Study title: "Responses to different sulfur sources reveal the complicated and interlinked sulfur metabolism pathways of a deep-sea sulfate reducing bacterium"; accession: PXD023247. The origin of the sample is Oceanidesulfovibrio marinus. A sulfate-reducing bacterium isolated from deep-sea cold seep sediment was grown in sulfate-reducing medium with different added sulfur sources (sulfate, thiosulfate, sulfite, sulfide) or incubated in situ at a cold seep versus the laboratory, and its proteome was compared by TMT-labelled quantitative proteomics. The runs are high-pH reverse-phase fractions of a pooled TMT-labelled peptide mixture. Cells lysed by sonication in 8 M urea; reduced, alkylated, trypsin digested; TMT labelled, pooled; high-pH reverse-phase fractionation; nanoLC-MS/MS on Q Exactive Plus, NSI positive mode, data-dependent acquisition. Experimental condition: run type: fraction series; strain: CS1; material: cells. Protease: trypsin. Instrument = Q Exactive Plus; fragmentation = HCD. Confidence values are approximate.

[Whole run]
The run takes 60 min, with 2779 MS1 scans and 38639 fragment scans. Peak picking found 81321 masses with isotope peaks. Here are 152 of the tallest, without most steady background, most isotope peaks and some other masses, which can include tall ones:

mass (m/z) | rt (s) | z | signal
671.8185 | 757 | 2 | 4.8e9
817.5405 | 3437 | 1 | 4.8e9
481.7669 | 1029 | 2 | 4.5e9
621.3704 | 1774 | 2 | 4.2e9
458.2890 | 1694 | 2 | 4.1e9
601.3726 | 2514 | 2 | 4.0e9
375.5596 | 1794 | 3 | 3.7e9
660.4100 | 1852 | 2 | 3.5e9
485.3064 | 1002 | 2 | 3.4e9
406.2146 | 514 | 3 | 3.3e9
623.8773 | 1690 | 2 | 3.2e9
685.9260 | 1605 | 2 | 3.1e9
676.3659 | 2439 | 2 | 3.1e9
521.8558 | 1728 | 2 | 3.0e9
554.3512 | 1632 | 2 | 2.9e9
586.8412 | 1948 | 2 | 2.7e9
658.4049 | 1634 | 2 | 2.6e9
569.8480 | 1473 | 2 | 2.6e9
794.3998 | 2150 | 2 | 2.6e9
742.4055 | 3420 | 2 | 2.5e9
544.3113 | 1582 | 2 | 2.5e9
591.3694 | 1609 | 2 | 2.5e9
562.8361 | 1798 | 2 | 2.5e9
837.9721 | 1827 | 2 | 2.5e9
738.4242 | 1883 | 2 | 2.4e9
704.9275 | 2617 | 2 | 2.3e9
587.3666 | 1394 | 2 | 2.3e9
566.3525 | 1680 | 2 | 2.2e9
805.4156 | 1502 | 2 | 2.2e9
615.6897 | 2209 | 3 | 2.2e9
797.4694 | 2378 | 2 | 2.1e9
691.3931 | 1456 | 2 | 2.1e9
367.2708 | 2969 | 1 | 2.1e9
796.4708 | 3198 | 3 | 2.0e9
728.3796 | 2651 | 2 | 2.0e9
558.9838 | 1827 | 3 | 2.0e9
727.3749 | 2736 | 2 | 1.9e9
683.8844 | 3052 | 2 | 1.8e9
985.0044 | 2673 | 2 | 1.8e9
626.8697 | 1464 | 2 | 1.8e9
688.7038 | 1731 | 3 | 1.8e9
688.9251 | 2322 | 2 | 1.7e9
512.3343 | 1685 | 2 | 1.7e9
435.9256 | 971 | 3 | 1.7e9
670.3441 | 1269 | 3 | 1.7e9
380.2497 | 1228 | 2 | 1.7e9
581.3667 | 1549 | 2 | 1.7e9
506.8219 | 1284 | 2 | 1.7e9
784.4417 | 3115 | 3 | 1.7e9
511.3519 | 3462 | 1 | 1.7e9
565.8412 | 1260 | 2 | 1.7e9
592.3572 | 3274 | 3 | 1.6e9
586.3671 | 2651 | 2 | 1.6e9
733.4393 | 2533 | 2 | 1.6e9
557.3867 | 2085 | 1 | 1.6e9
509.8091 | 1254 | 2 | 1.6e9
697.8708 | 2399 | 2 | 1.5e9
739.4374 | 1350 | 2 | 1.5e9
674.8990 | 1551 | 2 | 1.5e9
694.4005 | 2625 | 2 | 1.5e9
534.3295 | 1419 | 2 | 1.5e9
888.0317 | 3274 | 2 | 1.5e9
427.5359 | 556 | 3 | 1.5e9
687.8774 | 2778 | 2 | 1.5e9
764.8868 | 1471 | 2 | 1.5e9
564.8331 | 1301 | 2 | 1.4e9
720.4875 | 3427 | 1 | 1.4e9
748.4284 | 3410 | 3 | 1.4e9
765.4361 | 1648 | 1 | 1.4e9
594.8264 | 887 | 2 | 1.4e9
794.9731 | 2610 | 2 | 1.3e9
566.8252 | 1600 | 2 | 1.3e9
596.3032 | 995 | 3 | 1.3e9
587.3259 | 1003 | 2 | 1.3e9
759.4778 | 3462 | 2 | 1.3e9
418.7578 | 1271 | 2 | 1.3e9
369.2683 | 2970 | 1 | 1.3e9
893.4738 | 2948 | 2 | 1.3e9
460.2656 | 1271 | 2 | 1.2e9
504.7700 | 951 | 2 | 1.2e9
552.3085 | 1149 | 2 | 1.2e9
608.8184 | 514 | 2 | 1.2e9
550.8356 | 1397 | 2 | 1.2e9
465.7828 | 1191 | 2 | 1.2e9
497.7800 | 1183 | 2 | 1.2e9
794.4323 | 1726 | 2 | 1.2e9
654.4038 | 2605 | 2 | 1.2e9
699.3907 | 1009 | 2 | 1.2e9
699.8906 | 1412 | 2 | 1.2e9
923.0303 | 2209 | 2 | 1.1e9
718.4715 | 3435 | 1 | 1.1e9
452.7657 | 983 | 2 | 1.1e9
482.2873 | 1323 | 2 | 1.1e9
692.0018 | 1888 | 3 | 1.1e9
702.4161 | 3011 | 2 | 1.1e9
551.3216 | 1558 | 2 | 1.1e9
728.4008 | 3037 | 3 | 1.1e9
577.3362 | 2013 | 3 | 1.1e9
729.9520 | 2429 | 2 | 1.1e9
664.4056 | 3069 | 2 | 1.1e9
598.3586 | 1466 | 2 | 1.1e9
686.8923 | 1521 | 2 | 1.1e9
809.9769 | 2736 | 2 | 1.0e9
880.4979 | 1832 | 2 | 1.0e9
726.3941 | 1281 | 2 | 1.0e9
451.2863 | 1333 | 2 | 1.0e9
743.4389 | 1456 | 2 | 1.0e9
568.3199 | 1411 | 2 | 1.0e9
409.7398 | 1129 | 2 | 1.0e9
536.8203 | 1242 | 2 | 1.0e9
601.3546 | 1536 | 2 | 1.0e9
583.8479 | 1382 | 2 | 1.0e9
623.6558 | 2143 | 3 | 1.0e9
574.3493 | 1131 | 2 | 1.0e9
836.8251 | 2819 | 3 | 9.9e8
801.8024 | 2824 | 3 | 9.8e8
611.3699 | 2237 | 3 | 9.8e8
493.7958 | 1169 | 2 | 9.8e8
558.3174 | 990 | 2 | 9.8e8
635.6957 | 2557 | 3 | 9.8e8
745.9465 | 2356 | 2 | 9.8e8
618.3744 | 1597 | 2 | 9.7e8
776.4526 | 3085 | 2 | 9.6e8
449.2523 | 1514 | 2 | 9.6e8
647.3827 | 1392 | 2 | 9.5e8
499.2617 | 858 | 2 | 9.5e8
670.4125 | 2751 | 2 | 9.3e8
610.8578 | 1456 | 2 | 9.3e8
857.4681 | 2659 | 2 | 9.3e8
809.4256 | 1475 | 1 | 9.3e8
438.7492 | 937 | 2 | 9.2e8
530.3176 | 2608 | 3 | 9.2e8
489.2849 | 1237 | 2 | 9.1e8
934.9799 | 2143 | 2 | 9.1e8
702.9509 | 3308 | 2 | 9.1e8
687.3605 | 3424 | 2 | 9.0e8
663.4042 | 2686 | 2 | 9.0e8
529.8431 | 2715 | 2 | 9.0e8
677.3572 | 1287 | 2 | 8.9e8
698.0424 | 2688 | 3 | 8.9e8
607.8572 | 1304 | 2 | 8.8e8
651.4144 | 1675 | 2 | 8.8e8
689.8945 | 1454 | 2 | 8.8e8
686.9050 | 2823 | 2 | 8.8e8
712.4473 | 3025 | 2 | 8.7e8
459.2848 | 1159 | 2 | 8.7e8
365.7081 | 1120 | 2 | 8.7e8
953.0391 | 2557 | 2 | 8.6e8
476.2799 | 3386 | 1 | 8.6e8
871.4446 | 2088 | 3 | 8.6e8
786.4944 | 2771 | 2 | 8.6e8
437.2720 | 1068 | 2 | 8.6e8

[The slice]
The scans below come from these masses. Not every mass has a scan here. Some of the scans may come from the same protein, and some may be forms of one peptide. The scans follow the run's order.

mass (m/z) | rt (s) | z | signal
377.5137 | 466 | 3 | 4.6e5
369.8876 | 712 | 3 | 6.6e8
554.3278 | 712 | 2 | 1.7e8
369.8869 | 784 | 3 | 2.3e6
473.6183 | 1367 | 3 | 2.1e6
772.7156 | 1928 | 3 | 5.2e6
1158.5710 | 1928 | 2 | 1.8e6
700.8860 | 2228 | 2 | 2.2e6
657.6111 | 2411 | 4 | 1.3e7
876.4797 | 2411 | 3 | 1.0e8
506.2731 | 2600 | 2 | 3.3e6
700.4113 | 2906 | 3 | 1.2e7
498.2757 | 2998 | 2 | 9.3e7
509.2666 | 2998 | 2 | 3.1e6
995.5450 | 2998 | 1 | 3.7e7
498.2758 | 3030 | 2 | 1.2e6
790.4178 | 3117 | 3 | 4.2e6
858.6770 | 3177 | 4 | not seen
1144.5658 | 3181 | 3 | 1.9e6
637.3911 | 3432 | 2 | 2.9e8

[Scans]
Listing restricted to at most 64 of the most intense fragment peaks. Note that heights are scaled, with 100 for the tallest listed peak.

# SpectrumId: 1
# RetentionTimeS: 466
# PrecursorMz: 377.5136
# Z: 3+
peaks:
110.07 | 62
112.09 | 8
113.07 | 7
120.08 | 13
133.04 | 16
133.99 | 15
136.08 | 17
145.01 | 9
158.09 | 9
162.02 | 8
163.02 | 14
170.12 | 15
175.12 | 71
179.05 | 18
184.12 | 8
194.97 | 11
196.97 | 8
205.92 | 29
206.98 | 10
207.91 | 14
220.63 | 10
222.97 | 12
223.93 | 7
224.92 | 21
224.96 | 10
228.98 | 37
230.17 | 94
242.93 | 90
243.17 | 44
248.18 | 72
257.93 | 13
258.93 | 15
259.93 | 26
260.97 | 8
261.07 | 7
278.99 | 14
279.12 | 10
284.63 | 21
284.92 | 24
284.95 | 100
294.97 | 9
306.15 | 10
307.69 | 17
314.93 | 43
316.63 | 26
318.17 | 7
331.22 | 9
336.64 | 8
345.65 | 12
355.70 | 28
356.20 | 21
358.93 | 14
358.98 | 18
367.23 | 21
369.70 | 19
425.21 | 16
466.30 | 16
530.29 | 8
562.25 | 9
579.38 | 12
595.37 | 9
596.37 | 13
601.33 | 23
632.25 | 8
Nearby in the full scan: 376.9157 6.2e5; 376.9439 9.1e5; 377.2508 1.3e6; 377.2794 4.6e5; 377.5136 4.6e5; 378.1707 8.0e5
Proposed sequence: (+229.16)-HYAHVDC(+57.02) (prob. 35%)
Protein: Elongation factor Tu (tuf, A0ABX6NCX7), if the peptide is right
Identified fragments: y(1) = 179.05 | b(1) = 367.23 | b(1)^2 = 184.12 | b(2) = 530.29 | b(3) = 601.33 | b(4)^2 = 369.70 | immonium H = 110.07 | immonium C(cam) = 133.04 | immonium Y = 136.08 | whole tag = 230.17

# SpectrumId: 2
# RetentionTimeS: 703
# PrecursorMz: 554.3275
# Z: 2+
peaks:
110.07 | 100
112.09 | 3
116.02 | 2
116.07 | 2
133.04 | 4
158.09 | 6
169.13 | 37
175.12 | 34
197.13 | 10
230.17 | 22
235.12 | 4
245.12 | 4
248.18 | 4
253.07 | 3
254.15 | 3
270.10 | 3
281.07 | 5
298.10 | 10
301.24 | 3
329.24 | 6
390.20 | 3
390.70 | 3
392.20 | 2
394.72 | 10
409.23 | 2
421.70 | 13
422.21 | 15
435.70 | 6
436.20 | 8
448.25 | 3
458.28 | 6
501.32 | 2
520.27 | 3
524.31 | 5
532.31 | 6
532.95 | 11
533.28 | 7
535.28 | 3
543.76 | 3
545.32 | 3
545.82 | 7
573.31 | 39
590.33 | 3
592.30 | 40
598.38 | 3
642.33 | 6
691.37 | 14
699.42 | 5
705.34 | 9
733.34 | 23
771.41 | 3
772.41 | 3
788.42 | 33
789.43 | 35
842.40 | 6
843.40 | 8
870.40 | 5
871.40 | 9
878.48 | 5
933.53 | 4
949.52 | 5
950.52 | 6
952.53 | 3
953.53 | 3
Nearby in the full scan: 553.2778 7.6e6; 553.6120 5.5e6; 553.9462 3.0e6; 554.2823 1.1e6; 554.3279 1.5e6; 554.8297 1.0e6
Proposed sequence: no peptide assigned

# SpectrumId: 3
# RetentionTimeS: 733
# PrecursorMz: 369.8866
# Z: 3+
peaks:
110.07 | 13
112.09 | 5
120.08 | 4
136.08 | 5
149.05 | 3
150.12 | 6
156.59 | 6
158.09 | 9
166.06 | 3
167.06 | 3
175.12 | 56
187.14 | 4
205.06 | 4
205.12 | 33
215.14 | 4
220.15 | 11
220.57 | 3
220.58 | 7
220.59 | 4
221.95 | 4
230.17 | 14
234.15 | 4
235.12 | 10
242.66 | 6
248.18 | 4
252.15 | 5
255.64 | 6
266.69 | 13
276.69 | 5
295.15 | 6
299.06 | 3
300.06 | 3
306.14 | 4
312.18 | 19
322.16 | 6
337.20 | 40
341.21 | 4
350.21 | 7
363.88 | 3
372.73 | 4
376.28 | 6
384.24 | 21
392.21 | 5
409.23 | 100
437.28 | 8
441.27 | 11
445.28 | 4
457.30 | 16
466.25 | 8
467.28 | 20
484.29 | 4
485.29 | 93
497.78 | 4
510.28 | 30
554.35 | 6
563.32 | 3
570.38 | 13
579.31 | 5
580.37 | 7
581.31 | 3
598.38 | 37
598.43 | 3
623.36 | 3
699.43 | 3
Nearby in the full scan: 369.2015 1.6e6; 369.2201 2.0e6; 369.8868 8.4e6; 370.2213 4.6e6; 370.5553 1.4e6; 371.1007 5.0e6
Proposed sequence: (+229.16)-PGTITPHR (prob. 99%)
Protein: Elongation factor Tu (tuf, A0ABX6NCX7)
Identified fragments: y(1) = 175.12 | y(2) = 312.18 | y(2)^2 = 156.59 | y(3) = 409.23 | y(3)^2 = 205.12 | y(4) = 510.28 | y(4)^2 = 255.64 | y(5) = 623.36 | b(2) = 384.24 | b(3) = 485.29 | b(4) = 598.38 | b(5) = 699.43 | y(1)-NH3 = 158.09 | y(2)-NH3 = 295.15 | y(3)-NH3 = 392.21 | b(3)-H2O = 467.28 | b(4)-H2O = 580.37 | a(3) = 457.30 | a(4) = 570.38 | precursor-H2O^3 = 363.88 | TI-CO internal = 187.14 | TI internal = 215.14 | PH internal = 235.12 | immonium H = 110.07 | immonium R-NH3 = 112.09 | whole tag = 230.17

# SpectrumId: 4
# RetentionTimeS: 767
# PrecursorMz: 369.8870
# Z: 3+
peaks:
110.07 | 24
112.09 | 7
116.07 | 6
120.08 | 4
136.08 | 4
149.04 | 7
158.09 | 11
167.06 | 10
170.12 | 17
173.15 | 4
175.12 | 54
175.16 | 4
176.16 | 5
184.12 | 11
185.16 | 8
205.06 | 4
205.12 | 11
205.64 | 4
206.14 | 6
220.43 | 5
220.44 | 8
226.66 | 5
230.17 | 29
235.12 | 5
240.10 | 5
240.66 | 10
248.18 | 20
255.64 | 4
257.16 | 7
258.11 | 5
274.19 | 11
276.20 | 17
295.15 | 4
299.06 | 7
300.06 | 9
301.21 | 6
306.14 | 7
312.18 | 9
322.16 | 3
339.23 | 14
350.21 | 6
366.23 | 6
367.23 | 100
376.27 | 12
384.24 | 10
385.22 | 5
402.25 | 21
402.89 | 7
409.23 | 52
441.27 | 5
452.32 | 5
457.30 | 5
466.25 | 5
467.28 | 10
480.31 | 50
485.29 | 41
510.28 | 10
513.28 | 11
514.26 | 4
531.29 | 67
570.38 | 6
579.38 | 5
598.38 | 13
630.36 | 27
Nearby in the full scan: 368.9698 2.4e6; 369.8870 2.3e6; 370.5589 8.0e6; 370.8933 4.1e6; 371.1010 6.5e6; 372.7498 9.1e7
Same precursor as scan 3. Shared peaks include scan 3's b(3), b(4), y(1), y(2), y(3), y(3)^2, y(4) and y(4)^2.
Proposed sequence: (+229.16)-PGTITPHR (prob. 99%)
Protein: Elongation factor Tu (tuf, A0ABX6NCX7)
Identified fragments: y(1) = 175.12 | y(2) = 312.18 | y(3) = 409.23 | y(3)^2 = 205.12 | y(4) = 510.28 | y(4)^2 = 255.64 | b(2) = 384.24 | b(3) = 485.29 | b(4) = 598.38 | y(1)-NH3 = 158.09 | y(2)-NH3 = 295.15 | b(3)-H2O = 467.28 | a(3) = 457.30 | a(4) = 570.38 | immonium H = 110.07 | immonium R-NH3 = 112.09 | whole tag = 230.17

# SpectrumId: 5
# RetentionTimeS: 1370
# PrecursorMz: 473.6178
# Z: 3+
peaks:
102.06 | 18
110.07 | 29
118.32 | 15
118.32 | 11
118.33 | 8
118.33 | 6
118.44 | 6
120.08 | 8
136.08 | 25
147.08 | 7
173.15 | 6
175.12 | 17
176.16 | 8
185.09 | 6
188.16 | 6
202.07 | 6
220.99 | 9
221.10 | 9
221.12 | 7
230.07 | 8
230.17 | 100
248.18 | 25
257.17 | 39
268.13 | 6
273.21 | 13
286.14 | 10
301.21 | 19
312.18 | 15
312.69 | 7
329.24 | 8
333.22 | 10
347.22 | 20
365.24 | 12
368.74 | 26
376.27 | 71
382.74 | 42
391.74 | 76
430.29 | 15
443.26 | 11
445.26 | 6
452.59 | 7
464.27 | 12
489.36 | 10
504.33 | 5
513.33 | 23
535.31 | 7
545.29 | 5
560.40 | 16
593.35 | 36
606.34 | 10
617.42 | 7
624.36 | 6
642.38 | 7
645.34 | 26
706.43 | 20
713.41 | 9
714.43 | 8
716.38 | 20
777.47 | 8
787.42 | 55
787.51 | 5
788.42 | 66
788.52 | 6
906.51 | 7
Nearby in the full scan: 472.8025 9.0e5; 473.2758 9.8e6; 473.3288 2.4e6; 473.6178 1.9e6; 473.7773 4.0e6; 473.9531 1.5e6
Proposed sequence: (+229.16)-TVYIAEHK(+229.16) (prob. 99%)
Protein: TIGR03067 domain-containing protein (E8L03_20090, A0ABX6NK84)
Identified fragments: y(1) = 376.27 | y(2) = 513.33 | y(2)^2 = 257.17 | y(3) = 642.38 | y(4) = 713.41 | b(2) = 430.29 | b(3) = 593.35 | b(4) = 706.43 | b(5) = 777.47 | b(6) = 906.51 | y(3)-H2O = 624.36 | y(3)-H2O^2 = 312.69 | immonium E = 102.06 | immonium H = 110.07 | immonium Y = 136.08 | whole tag = 230.17

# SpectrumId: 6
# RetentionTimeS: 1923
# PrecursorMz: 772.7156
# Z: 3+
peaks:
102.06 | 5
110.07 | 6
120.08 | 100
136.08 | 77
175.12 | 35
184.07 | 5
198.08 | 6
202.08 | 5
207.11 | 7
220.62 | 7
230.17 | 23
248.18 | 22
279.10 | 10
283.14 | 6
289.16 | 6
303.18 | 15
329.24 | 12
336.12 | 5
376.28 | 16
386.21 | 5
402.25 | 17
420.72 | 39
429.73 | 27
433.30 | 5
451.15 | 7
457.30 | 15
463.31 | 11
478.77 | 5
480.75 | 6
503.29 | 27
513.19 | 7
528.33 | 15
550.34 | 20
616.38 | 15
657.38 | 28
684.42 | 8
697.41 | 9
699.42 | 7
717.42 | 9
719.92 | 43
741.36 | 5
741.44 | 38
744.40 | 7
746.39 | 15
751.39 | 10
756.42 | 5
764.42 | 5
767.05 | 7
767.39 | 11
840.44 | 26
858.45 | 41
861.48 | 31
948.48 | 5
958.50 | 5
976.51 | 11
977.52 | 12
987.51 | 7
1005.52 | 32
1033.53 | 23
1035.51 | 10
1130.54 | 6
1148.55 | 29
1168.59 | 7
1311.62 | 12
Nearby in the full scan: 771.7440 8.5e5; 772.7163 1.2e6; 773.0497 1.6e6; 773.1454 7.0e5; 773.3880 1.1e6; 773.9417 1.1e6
Proposed sequence: (+229.16)-VQAENSFYDGDSGTLTVQR (prob. 99%)
Protein: Uncharacterized protein (DQK91_09305, A0A6P1ZHN8)
Identified fragments: y(1) = 175.12 | y(2) = 303.18 | y(3) = 402.25 | y(4) = 503.29 | y(5) = 616.38 | y(6) = 717.42 | y(8) = 861.48 | y(9) = 976.51 | y(10) = 1033.53 | y(11) = 1148.55 | y(12) = 1311.62 | b(1) = 329.24 | b(2) = 457.30 | b(3) = 528.33 | b(4) = 657.38 | b(6) = 858.45 | b(7) = 1005.52 | b(8) = 1168.59 | y(9)-H2O = 958.50 | y(11)-H2O = 1130.54 | b(6)-H2O = 840.44 | b(7)-H2O = 987.51 | a(7) = 977.52 | NS-H2O internal = 184.07 | NS internal = 202.08 | YD internal = 279.10 | YDG internal = 336.12 | YDGD internal = 451.15 | immonium E = 102.06 | immonium F = 120.08 | immonium Y = 136.08 | whole tag = 230.17

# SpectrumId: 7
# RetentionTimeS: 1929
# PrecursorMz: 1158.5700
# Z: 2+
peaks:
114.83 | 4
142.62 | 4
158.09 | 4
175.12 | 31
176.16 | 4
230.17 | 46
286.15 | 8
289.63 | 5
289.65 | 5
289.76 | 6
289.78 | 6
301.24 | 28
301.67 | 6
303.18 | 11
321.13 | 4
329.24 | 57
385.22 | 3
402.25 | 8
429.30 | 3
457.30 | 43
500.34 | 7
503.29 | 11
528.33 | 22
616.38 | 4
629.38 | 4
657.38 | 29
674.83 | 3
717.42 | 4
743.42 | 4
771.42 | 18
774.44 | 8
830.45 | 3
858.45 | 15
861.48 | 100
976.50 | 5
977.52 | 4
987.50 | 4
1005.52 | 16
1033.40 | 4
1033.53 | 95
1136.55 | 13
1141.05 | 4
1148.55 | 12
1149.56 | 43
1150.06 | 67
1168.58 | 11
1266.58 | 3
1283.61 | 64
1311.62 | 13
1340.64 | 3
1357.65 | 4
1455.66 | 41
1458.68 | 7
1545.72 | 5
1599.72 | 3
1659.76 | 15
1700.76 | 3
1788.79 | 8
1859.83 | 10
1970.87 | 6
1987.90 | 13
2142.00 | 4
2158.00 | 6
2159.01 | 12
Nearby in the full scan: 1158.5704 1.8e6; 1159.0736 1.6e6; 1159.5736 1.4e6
The same neutral mass as scan 6, at another charge and at about the same time. Shared peaks include that scan's y(4), y(5), y(6), y(8), y(9), y(10), y(11) and y(12).
Proposed sequence: (+229.16)-VQAENSFYDGDSGTLTVQR (prob. 99%)
Protein: Uncharacterized protein (DQK91_09305, A0A6P1ZHN8)
Identified fragments: y(1) = 175.12 | y(2) = 303.18 | y(3) = 402.25 | y(4) = 503.29 | y(5) = 616.38 | y(6) = 717.42 | y(7) = 774.44 | y(8) = 861.48 | y(9) = 976.50 | y(10) = 1033.53 | y(11) = 1148.55 | y(12) = 1311.62 | y(13) = 1458.68 | y(14) = 1545.72 | y(15) = 1659.76 | y(16) = 1788.79 | y(17) = 1859.83 | y(18) = 1987.90 | b(1) = 329.24 | b(2) = 457.30 | b(3) = 528.33 | b(4) = 657.38 | b(5) = 771.42 | b(6) = 858.45 | b(7) = 1005.52 | b(8) = 1168.58 | b(9) = 1283.61 | b(10) = 1340.64 | b(11) = 1455.66 | b(13) = 1599.72 | b(14) = 1700.76 | b(18) = 2142.00 | y(1)-NH3 = 158.09 | y(2)-NH3 = 286.15 | y(3)-NH3 = 385.22 | y(18)-NH3 = 1970.87 | b(7)-H2O = 987.50 | b(9)-NH3 = 1266.58 | a(1) = 301.24 | a(2) = 429.30 | a(3) = 500.34 | a(4) = 629.38 | a(5) = 743.42 | a(6) = 830.45 | a(7) = 977.52 | precursor-H2O^2 = 1149.56 | precursor-NH3^2 = 1150.06 | whole tag = 230.17

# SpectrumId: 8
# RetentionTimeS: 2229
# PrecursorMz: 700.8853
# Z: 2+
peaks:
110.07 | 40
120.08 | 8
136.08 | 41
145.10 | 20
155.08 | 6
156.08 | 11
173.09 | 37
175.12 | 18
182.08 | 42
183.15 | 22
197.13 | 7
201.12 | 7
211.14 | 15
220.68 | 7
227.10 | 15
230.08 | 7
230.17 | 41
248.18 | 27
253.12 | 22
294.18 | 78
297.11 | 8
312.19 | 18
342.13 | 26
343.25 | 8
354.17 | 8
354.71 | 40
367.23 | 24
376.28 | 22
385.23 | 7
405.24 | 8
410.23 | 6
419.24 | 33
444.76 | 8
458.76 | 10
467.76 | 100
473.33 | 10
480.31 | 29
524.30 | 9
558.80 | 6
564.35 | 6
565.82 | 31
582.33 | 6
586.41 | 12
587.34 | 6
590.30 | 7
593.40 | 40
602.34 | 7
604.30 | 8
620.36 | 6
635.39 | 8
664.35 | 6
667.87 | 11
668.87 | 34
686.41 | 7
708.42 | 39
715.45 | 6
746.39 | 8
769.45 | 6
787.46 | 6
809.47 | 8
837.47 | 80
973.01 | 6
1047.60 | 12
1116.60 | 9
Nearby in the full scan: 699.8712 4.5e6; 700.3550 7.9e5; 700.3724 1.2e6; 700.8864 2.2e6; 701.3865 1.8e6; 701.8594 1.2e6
Proposed sequence: (+229.16)-HIIDEPLTAY (prob. 99%)
Protein: TIGR03067 domain-containing protein (E8L03_20090, A0ABX6NK84)
Identified fragments: y(1) = 182.08 | y(2) = 253.12 | y(3) = 354.17 | b(1) = 367.23 | b(2) = 480.31 | b(3) = 593.40 | b(4) = 708.42 | b(5) = 837.47 | b(5)^2 = 419.24 | b(6)^2 = 467.76 | b(7) = 1047.60 | b(7)^2 = 524.30 | b(5)-H2O^2 = 410.23 | b(6)-H2O^2 = 458.76 | b(8)-H2O^2 = 565.82 | a(5) = 809.47 | TA-CO internal = 145.10 | TA-H2O internal = 155.08 | TA internal = 173.09 | PL-CO internal = 183.15 | PL internal = 211.14 | EP internal = 227.10 | PLT-H2O internal = 294.18 | PLT internal = 312.19 | DEP internal = 342.13 | immonium H = 110.07 | immonium Y = 136.08 | whole tag = 230.17

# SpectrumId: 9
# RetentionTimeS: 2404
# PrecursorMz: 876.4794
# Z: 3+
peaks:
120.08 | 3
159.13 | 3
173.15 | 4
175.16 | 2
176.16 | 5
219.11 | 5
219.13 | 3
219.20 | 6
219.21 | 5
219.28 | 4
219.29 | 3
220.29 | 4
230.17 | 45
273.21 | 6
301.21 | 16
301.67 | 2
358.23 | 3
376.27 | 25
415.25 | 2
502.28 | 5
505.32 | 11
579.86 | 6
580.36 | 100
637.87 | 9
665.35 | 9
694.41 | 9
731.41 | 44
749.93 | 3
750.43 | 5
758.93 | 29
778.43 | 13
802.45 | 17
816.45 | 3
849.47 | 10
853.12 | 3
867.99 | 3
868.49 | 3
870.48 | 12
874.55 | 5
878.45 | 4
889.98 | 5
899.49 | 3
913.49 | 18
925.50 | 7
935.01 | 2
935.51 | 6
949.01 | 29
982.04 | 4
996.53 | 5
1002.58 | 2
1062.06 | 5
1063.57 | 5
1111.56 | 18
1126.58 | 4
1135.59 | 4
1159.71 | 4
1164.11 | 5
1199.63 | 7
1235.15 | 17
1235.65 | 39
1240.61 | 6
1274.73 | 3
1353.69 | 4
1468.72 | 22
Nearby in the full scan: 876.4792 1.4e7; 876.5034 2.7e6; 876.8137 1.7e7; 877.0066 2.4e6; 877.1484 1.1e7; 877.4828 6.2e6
Proposed sequence: (+229.16)-AGGSYIAFDEIDK(+229.16)APEEK(+229.16) (prob. 99%)
Protein: Elongation factor Tu (tuf, A0ABX6NCX7)
Identified fragments: y(1) = 376.27 | y(2) = 505.32 | y(4) = 731.41 | y(5) = 802.45 | y(6) = 1159.71 | y(6)^2 = 580.36 | y(7) = 1274.73 | y(7)^2 = 637.87 | y(8)^2 = 694.41 | y(9)^2 = 758.93 | y(10)^2 = 816.45 | y(11)^2 = 889.98 | y(12)^2 = 925.50 | y(13)^2 = 982.04 | y(14)^2 = 1063.57 | y(17)^2 = 1164.11 | b(1) = 301.21 | b(2) = 358.23 | b(3) = 415.25 | b(4) = 502.28 | b(5) = 665.35 | b(6) = 778.43 | b(7) = 849.47 | b(8) = 996.53 | b(9) = 1111.56 | b(10) = 1240.61 | b(11) = 1353.69 | b(12) = 1468.72 | b(13)^2 = 913.49 | b(14)^2 = 949.01 | b(16)^2 = 1062.06 | b(17)^2 = 1126.58 | y(9)-H2O^2 = 749.93 | a(1) = 273.21 | a(6) = 750.43 | precursor-H2O^3 = 870.48 | AF internal = 219.11 | immonium F = 120.08 | whole tag = 230.17

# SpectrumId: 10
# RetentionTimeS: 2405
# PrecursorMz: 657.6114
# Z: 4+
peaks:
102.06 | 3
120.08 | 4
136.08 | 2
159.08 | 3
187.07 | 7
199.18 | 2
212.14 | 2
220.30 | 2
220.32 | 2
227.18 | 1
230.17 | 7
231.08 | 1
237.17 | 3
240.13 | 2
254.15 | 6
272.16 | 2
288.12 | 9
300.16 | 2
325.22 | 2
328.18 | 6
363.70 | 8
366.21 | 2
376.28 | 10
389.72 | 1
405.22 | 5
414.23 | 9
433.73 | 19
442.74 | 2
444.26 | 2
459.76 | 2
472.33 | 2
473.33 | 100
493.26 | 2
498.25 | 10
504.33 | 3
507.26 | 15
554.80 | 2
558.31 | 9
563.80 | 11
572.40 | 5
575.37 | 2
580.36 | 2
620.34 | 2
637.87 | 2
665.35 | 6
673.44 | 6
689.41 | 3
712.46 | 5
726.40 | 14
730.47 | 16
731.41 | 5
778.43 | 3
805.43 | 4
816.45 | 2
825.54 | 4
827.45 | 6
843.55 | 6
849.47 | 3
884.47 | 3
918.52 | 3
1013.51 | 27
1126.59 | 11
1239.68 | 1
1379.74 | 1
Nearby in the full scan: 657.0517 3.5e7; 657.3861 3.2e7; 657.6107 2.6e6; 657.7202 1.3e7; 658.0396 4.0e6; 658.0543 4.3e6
Same neutral mass as scan 9, at another charge and at about the same time. Shared peaks include that scan's b(5), b(6), b(7), y(1), y(4), y(6)^2, y(7)^2 and y(10)^2.
Proposed sequence: (+229.16)-AGGSYIAFDEIDK(+229.16)APEEK(+229.16) (prob. 90%)
Protein: Elongation factor Tu (tuf, A0ABX6NCX7)
Identified fragments: y(1) = 376.28 | y(4) = 731.41 | y(4)^2 = 366.21 | y(6)^2 = 580.36 | y(7)^2 = 637.87 | y(10)^2 = 816.45 | b(5) = 665.35 | b(6) = 778.43 | b(7) = 849.47 | immonium E = 102.06 | immonium F = 120.08 | immonium Y = 136.08 | whole tag = 230.17
Apparently also in the isolation window: (+229.16)-VDNPATGEIIGTVPK(+229.16), charge 3, m/z 657.05; its peaks: b(2) = 444.26 | y(2) = 473.33 | b(3) = 558.31 | y(3) = 572.40 | y(4) = 673.44 | b(5) = 726.40 | y(5) = 730.47 | b(6) = 827.45 | y(6) = 843.55 | b(7) = 884.47 | b(8) = 1013.51 | b(9) = 1126.59 | b(10) = 1239.68

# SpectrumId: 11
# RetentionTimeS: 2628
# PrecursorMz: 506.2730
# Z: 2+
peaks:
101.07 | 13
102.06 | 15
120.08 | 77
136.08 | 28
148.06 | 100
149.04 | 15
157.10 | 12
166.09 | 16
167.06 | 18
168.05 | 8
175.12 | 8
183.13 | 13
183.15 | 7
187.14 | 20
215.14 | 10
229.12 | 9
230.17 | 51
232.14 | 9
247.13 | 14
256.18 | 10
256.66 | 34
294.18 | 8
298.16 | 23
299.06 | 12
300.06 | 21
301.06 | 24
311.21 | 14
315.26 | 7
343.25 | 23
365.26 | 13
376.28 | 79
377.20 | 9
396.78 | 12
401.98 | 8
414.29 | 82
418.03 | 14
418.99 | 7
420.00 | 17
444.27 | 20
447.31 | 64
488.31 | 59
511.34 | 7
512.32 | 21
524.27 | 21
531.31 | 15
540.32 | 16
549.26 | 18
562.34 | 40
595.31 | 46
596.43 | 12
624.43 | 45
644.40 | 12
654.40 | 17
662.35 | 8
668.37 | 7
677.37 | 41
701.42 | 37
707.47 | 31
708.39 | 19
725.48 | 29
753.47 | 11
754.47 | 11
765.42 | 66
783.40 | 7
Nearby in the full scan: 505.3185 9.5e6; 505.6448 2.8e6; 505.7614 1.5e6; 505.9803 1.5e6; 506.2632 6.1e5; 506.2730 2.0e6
Proposed sequence: (+229.16)-M(+15.99)FAIGVE (prob. 99%)
Protein: Lrp/AsnC family transcriptional regulator (DQK91_05615, A0A6P1ZI76)
Identified fragments: y(1) = 148.06 | y(2) = 247.13 | b(1) = 377.20 | b(2) = 524.27 | b(3) = 595.31 | b(4) = 708.39 | b(5) = 765.42 | y(2)-H2O = 229.12 | b(3)-CH4SO = 531.31 | b(4)-CH4SO = 644.40 | b(5)-CH4SO = 701.42 | immonium E = 102.06 | immonium F = 120.08 | whole tag = 230.17
Apparently also in the isolation window: (+229.16)-DVPIVVLSTEGR, charge 3, m/z 505.30; its peaks: y(1) = 175.12 | y(2) = 232.14 | b(2) = 444.27 | y(5) = 549.26 | b(4) = 654.40 | y(6) = 662.35 | b(5) = 753.47

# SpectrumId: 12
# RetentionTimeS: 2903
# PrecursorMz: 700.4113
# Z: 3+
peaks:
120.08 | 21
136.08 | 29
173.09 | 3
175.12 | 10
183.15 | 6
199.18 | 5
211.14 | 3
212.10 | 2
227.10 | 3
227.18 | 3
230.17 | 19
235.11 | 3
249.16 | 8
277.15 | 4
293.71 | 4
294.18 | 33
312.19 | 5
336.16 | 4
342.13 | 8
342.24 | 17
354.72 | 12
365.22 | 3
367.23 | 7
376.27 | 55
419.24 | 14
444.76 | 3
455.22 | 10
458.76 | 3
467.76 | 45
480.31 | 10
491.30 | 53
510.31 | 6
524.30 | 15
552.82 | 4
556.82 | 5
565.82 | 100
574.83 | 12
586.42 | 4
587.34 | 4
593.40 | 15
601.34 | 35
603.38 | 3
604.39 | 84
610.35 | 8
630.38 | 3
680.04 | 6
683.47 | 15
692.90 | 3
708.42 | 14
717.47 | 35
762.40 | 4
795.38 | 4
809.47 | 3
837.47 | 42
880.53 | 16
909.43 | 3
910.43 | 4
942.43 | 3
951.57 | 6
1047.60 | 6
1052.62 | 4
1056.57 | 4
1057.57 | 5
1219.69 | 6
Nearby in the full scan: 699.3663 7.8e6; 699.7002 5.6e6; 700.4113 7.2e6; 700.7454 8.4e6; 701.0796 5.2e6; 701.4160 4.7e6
Relative to scan 8, this peptide measures about 698.46 Da heavier. Recurring here: that scan's b(2), b(3), b(4), b(5), b(5)^2, b(6)^2, b(7) and b(7)^2. Moved by the same mass: scan 8's y(1) to 880.53 (y(5) here), y(2) to 951.57 (y(6) here), y(3) to 1052.62 (y(7) here).
Proposed sequence: (+229.16)-HIIDEPLTAYIIDK(+229.16) (prob. 99%)
Protein: TIGR03067 domain-containing protein (E8L03_20090, A0ABX6NK84)
Identified fragments: y(1) = 376.27 | y(2) = 491.30 | y(3) = 604.39 | y(4) = 717.47 | y(5) = 880.53 | y(6) = 951.57 | y(7) = 1052.62 | b(1) = 367.23 | b(2) = 480.31 | b(3) = 593.40 | b(4) = 708.42 | b(4)^2 = 354.72 | b(5) = 837.47 | b(5)^2 = 419.24 | b(6)^2 = 467.76 | b(7) = 1047.60 | b(7)^2 = 524.30 | b(8)^2 = 574.83 | b(9) = 1219.69 | b(9)^2 = 610.35 | y(3)-NH3^2 = 294.18 | b(6)-H2O^2 = 458.76 | b(8)-H2O^2 = 565.82 | b(9)-H2O^2 = 601.34 | a(5) = 809.47 | TA internal = 173.09 | PL-CO internal = 183.15 | II-CO internal = 199.18 | PL internal = 211.14 | EP internal = 227.10 | II internal = 227.18 | AY internal = 235.11 | YI-CO internal = 249.16 | YI internal = 277.15 | PLT internal = 312.19 | TAY internal = 336.16 | DEP internal = 342.13 | immonium Y = 136.08 | whole tag = 230.17

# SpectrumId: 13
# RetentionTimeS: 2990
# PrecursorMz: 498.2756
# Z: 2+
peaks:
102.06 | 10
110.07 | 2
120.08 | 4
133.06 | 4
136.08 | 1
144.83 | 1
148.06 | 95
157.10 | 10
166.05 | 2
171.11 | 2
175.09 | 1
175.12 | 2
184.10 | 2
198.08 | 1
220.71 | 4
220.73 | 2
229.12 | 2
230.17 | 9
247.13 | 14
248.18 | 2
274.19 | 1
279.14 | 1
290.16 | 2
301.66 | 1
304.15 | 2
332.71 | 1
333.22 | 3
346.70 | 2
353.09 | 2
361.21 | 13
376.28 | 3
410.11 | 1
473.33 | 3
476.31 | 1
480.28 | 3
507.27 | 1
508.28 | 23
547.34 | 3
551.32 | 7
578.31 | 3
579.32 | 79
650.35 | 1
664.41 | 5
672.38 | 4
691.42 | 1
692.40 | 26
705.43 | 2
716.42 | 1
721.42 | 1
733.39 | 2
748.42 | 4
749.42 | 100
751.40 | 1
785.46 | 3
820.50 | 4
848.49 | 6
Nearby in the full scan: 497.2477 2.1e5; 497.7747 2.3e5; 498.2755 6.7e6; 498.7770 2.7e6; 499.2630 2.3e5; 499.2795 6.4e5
Against scan 11, the neutral mass is about 15.99 Da lighter. Shared peaks include that scan's y(1) and y(2). Shifted by that mass: that scan's b(1) to 361.21, b(2) to 508.28, b(3) to 579.32, b(4) to 692.40, b(5) to 749.42.
Proposed sequence: (+229.16)-MFAIGVE (prob. 95%)
Protein: Lrp/AsnC family transcriptional regulator (DQK91_05615, A0A6P1ZI76)
Identified fragments: y(1) = 148.06 | y(2) = 247.13 | y(3) = 304.15 | b(1) = 361.21 | b(2) = 508.28 | b(3) = 579.32 | b(4) = 692.40 | b(5) = 749.42 | b(6) = 848.49 | y(2)-H2O = 229.12 | a(1) = 333.22 | a(2) = 480.28 | a(3) = 551.32 | a(4) = 664.41 | a(5) = 721.42 | a(6) = 820.50 | GV internal = 157.10 | IG internal = 171.11 | immonium E = 102.06 | immonium F = 120.08 | whole tag = 230.17

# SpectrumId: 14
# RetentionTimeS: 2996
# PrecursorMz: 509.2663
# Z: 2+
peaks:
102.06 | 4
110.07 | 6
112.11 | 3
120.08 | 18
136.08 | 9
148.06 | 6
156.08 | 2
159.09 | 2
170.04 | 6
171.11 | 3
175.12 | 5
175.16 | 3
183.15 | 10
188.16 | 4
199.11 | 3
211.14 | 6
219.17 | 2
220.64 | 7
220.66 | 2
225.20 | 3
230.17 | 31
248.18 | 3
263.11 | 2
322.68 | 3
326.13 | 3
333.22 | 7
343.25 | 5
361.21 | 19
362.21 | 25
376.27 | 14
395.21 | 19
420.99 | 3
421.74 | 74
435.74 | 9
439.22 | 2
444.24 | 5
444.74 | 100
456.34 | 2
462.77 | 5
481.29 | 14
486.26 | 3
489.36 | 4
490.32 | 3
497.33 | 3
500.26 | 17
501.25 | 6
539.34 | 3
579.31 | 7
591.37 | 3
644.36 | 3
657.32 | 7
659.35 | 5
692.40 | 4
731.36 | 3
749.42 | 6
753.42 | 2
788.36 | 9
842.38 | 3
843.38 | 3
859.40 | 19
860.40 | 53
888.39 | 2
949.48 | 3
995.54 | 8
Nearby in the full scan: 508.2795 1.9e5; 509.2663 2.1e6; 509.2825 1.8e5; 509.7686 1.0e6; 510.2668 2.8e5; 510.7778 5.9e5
Against scan 13, this peptide measures about 21.98 Da heavier. The peaks in common include scan 13's b(1), b(3), b(4) and b(5). Moved by the same mass: that scan's y(1) to 170.04, y(3) to 326.13.
Proposed sequence: (+229.16)-MFAIGVE + a sodium ion in place of a proton (+21.982 Da) (site open) (prob. 60%)
Protein: Lrp/AsnC family transcriptional regulator (DQK91_05615, A0A6P1ZI76), if the peptide is right
Identified fragments: y(1) = 170.04 | y(3) = 326.13 | y(4) = 439.22 | y(6) = 657.32 | b(1) = 361.21 | b(3) = 579.31 | b(4) = 692.40 | b(5) = 749.42 | a(1) = 333.22 | precursor-H2O^2 = 500.26 | immonium F = 120.08 | whole tag = 230.17

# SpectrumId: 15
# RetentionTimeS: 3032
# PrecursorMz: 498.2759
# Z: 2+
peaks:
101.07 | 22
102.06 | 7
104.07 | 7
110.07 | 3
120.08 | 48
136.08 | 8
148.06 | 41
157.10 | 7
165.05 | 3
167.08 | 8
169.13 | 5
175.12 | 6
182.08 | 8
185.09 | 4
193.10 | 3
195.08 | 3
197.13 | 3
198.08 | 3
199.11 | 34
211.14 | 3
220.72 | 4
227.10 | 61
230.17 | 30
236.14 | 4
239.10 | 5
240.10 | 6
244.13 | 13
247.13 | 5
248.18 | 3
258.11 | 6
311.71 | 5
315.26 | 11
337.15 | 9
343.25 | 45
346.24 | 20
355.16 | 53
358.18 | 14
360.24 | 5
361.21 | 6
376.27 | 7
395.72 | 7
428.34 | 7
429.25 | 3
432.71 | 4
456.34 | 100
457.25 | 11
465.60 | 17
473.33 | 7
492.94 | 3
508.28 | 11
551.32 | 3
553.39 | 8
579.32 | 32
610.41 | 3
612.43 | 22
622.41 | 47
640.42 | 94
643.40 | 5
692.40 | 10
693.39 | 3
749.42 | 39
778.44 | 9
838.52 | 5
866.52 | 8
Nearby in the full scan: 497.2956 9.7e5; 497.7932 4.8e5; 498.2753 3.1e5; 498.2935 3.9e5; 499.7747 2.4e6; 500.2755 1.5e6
Same precursor as scan 13. The peaks in common include scan 13's b(1), b(2), b(3), b(4), b(5), y(1) and y(2).
Proposed sequence: (+229.16)-MFAIGVE (prob. 98%)
Protein: Lrp/AsnC family transcriptional regulator (DQK91_05615, A0A6P1ZI76)
Identified fragments: y(1) = 148.06 | y(2) = 247.13 | b(1) = 361.21 | b(2) = 508.28 | b(3) = 579.32 | b(4) = 692.40 | b(5) = 749.42 | a(3) = 551.32 | immonium E = 102.06 | immonium F = 120.08 | whole tag = 230.17

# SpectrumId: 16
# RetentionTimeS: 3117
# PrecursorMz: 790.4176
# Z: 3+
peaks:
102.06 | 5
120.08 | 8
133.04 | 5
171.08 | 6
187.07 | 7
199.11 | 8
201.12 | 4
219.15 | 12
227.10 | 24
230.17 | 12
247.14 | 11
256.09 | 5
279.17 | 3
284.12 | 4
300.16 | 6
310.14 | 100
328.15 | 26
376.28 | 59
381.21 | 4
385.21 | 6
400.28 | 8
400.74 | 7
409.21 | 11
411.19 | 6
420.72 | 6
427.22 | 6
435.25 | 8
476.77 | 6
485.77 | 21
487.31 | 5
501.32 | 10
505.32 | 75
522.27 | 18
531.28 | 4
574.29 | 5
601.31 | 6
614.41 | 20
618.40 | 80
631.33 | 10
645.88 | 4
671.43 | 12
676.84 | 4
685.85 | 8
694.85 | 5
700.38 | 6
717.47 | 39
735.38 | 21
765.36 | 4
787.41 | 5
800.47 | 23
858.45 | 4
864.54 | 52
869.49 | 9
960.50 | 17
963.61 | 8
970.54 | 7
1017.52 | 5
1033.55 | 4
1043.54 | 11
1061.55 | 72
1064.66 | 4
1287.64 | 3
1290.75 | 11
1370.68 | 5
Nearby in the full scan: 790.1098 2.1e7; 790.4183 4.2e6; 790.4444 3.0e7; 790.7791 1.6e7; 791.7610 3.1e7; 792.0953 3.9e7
Proposed sequence: no confident match

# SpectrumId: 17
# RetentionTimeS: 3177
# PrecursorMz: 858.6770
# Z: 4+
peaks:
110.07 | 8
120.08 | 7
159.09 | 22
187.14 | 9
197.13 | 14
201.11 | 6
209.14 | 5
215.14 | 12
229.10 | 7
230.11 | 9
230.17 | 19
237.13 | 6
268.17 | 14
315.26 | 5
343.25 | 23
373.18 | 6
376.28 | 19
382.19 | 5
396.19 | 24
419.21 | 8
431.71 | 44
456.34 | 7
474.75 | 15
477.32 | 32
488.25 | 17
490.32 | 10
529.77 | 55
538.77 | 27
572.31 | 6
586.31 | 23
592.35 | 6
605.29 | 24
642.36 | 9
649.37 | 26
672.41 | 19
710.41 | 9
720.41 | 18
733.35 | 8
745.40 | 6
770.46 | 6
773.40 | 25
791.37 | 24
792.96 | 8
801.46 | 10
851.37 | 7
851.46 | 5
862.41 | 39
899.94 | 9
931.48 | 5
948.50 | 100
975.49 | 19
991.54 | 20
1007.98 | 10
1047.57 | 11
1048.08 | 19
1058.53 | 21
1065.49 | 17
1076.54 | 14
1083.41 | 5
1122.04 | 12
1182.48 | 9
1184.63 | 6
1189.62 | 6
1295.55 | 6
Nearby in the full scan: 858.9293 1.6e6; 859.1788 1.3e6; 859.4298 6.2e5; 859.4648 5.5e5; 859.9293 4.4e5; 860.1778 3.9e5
Proposed sequence: (+229.16)-C(+57.02)SQWALTLLDSEGNEWQHVPMAGDTK(+229.16) (prob. 99%)
Protein: Uncharacterized protein (E8L03_20305, A0ABX6NLV5)
Identified fragments: y(1) = 376.28 | y(2) = 477.32 | y(3) = 592.35 | y(4) = 649.37 | y(5) = 720.41 | y(7) = 948.50 | y(7)^2 = 474.75 | y(8) = 1047.57 | y(9) = 1184.63 | y(14)^2 = 899.94 | y(16)^2 = 1007.98 | y(17)^2 = 1065.49 | y(18)^2 = 1122.04 | b(3) = 605.29 | b(4) = 791.37 | b(5) = 862.41 | b(6) = 975.49 | b(7) = 1076.54 | b(8) = 1189.62 | y(7)-NH3 = 931.48 | b(7)-H2O = 1058.53 | LT-CO internal = 187.14 | VP internal = 197.13 | PM-CO internal = 201.11 | HV-CO internal = 209.14 | LT internal = 215.14 | PM internal = 229.10 | HV internal = 237.13 | immonium H = 110.07 | immonium W = 159.09 | whole tag = 230.17

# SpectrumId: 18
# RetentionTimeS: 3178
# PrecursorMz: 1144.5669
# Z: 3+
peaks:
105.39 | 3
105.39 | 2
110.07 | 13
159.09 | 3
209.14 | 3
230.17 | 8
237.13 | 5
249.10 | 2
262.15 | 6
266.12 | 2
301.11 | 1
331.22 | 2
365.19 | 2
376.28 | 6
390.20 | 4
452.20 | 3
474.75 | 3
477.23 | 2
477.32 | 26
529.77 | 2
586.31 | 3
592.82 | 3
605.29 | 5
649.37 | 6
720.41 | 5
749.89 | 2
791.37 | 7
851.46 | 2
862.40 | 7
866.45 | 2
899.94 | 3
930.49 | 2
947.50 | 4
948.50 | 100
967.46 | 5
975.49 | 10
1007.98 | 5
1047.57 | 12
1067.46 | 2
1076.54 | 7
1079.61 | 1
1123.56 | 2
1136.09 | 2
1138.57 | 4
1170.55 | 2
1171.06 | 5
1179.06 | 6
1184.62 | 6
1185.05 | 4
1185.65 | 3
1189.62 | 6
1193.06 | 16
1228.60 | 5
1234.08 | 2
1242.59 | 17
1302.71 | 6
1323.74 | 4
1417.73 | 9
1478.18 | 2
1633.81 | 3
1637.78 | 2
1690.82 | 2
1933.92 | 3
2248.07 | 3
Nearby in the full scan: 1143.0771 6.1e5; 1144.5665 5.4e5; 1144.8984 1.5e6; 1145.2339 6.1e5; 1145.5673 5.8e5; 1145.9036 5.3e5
Same neutral mass as scan 17, in a different charge state and at about the same time. Shared peaks include that scan's y(4), y(5), y(7), y(7)^2, y(8), y(9), y(14)^2 and y(16)^2.
Proposed sequence: (+229.16)-C(+57.02)SQWALTLLDSEGNEWQHVPMAGDTK(+229.16) (prob. 99%)
Protein: Uncharacterized protein (E8L03_20305, A0ABX6NLV5)
Identified fragments: y(1) = 376.28 | y(2) = 477.32 | y(4) = 649.37 | y(5) = 720.41 | y(7) = 948.50 | y(7)^2 = 474.75 | y(8) = 1047.57 | y(9) = 1184.62 | y(9)^2 = 592.82 | y(11)^2 = 749.89 | y(14)^2 = 899.94 | y(16)^2 = 1007.98 | b(1) = 390.20 | b(2) = 477.23 | b(3) = 605.29 | b(4) = 791.37 | b(5) = 862.40 | b(6) = 975.49 | b(7) = 1076.54 | b(8) = 1189.62 | b(9) = 1302.71 | b(10) = 1417.73 | b(12) = 1633.81 | b(13) = 1690.82 | b(15) = 1933.92 | b(18)^2 = 1193.06 | b(19)^2 = 1242.59 | b(24)^2 = 1478.18 | y(7)-H2O = 930.49 | b(19)-NH3^2 = 1234.08 | a(6) = 947.50 | precursor-H2O^3 = 1138.57 | HV-CO internal = 209.14 | HV internal = 237.13 | QH internal = 266.12 | EGN internal = 301.11 | QHV internal = 365.19 | WQH internal = 452.20 | immonium H = 110.07 | immonium W = 159.09 | whole tag = 230.17

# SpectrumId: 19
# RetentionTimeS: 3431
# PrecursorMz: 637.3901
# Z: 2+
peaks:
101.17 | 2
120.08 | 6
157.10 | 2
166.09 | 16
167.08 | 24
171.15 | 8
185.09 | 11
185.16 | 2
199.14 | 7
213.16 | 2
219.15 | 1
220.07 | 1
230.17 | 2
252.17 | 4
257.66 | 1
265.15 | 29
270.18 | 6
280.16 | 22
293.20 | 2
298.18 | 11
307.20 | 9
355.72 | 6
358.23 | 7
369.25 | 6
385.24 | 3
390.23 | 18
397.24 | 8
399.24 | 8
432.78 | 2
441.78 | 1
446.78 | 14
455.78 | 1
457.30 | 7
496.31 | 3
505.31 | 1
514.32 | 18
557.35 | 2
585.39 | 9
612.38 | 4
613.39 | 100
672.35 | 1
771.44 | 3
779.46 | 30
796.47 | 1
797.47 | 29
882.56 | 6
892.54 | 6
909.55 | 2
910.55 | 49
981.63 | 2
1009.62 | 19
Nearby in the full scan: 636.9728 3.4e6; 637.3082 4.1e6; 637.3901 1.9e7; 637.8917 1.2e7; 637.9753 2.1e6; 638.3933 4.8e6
Proposed sequence: (+229.16)-QVGVPSLVVF (prob. 99%)
Protein: Elongation factor Tu (tuf, A0ABX6NCX7)
Identified fragments: y(1) = 166.09 | y(2) = 265.15 | b(1) = 358.23 | b(2) = 457.30 | b(3) = 514.32 | b(4) = 613.39 | b(6) = 797.47 | b(7) = 910.55 | b(8) = 1009.62 | b(3)-H2O = 496.31 | b(6)-H2O = 779.46 | b(7)-H2O = 892.54 | a(4) = 585.39 | a(7) = 882.56 | a(8) = 981.63 | VG internal = 157.10 | PS-H2O internal = 167.08 | VV-CO internal = 171.15 | PS internal = 185.09 | LV-CO internal = 185.16 | VV internal = 199.14 | LV internal = 213.16 | PSL-H2O internal = 280.16 | PSL internal = 298.18 | VPSL internal = 397.24 | immonium F = 120.08 | whole tag = 230.17

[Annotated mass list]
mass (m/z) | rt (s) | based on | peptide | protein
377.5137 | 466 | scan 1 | (+229.16)-HYAHVDC(+57.02) (only a guess) | tuf, if the peptide is right
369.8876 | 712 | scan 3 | (+229.16)-PGTITPHR | tuf
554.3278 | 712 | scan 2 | no label | -
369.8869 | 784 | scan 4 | (+229.16)-PGTITPHR | tuf
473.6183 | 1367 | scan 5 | (+229.16)-TVYIAEHK(+229.16) | TIGR03067 domain-containing protein (A0ABX6NK84)
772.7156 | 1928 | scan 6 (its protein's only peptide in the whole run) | (+229.16)-VQAENSFYDGDSGTLTVQR | Uncharacterized protein (A0A6P1ZHN8) (rests on one peptide)
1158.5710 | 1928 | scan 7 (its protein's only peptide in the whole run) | (+229.16)-VQAENSFYDGDSGTLTVQR | Uncharacterized protein (A0A6P1ZHN8) (rests on one peptide)
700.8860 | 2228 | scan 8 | (+229.16)-HIIDEPLTAY | TIGR03067 domain-containing protein (A0ABX6NK84)
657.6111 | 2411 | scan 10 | (+229.16)-AGGSYIAFDEIDK(+229.16)APEEK(+229.16) | tuf
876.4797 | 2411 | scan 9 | (+229.16)-AGGSYIAFDEIDK(+229.16)APEEK(+229.16) | tuf
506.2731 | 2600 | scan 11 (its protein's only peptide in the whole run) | (+229.16)-M(+15.99)FAIGVE | Lrp/AsnC family transcriptional regulator (A0A6P1ZI76) (rests on one peptide)
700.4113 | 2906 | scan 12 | (+229.16)-HIIDEPLTAYIIDK(+229.16) | TIGR03067 domain-containing protein (A0ABX6NK84)
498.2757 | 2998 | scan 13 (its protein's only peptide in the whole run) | (+229.16)-MFAIGVE | Lrp/AsnC family transcriptional regulator (A0A6P1ZI76) (rests on one peptide)
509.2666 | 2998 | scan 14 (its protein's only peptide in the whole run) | (+229.16)-MFAIGVE and a sodium ion in place of a proton (+21.982 Da), position not fixed by the fragments (uncertain) | Lrp/AsnC family transcriptional regulator (A0A6P1ZI76), if the peptide is right (rests on one peptide)
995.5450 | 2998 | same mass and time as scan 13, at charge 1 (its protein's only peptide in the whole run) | (+229.16)-MFAIGVE | Lrp/AsnC family transcriptional regulator (A0A6P1ZI76) (rests on one peptide)
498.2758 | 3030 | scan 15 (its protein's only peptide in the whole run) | (+229.16)-MFAIGVE | Lrp/AsnC family transcriptional regulator (A0A6P1ZI76) (rests on one peptide)
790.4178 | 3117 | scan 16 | no label | -
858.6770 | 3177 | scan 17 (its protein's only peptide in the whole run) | (+229.16)-C(+57.02)SQWALTLLDSEGNEWQHVPMAGDTK(+229.16) | Uncharacterized protein (A0ABX6NLV5) (rests on one peptide)
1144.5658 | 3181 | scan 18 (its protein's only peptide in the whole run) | (+229.16)-C(+57.02)SQWALTLLDSEGNEWQHVPMAGDTK(+229.16) | Uncharacterized protein (A0ABX6NLV5) (rests on one peptide)
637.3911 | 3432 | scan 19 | (+229.16)-QVGVPSLVVF | tuf

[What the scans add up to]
- Scans 3, 4, 9, 10 and 19: 3 peptides of Elongation factor Tu (tuf, A0ABX6NCX7). These scans cover residues 40-57, 125-134 and 299-306 of its 397 residues. Scan 1 may belong here too.
- Scans 5, 8 and 12: 3 peptides of TIGR03067 domain-containing protein (E8L03_20090, A0ABX6NK84). These scans cover residues 56-69 and 106-113 of its 153 residues.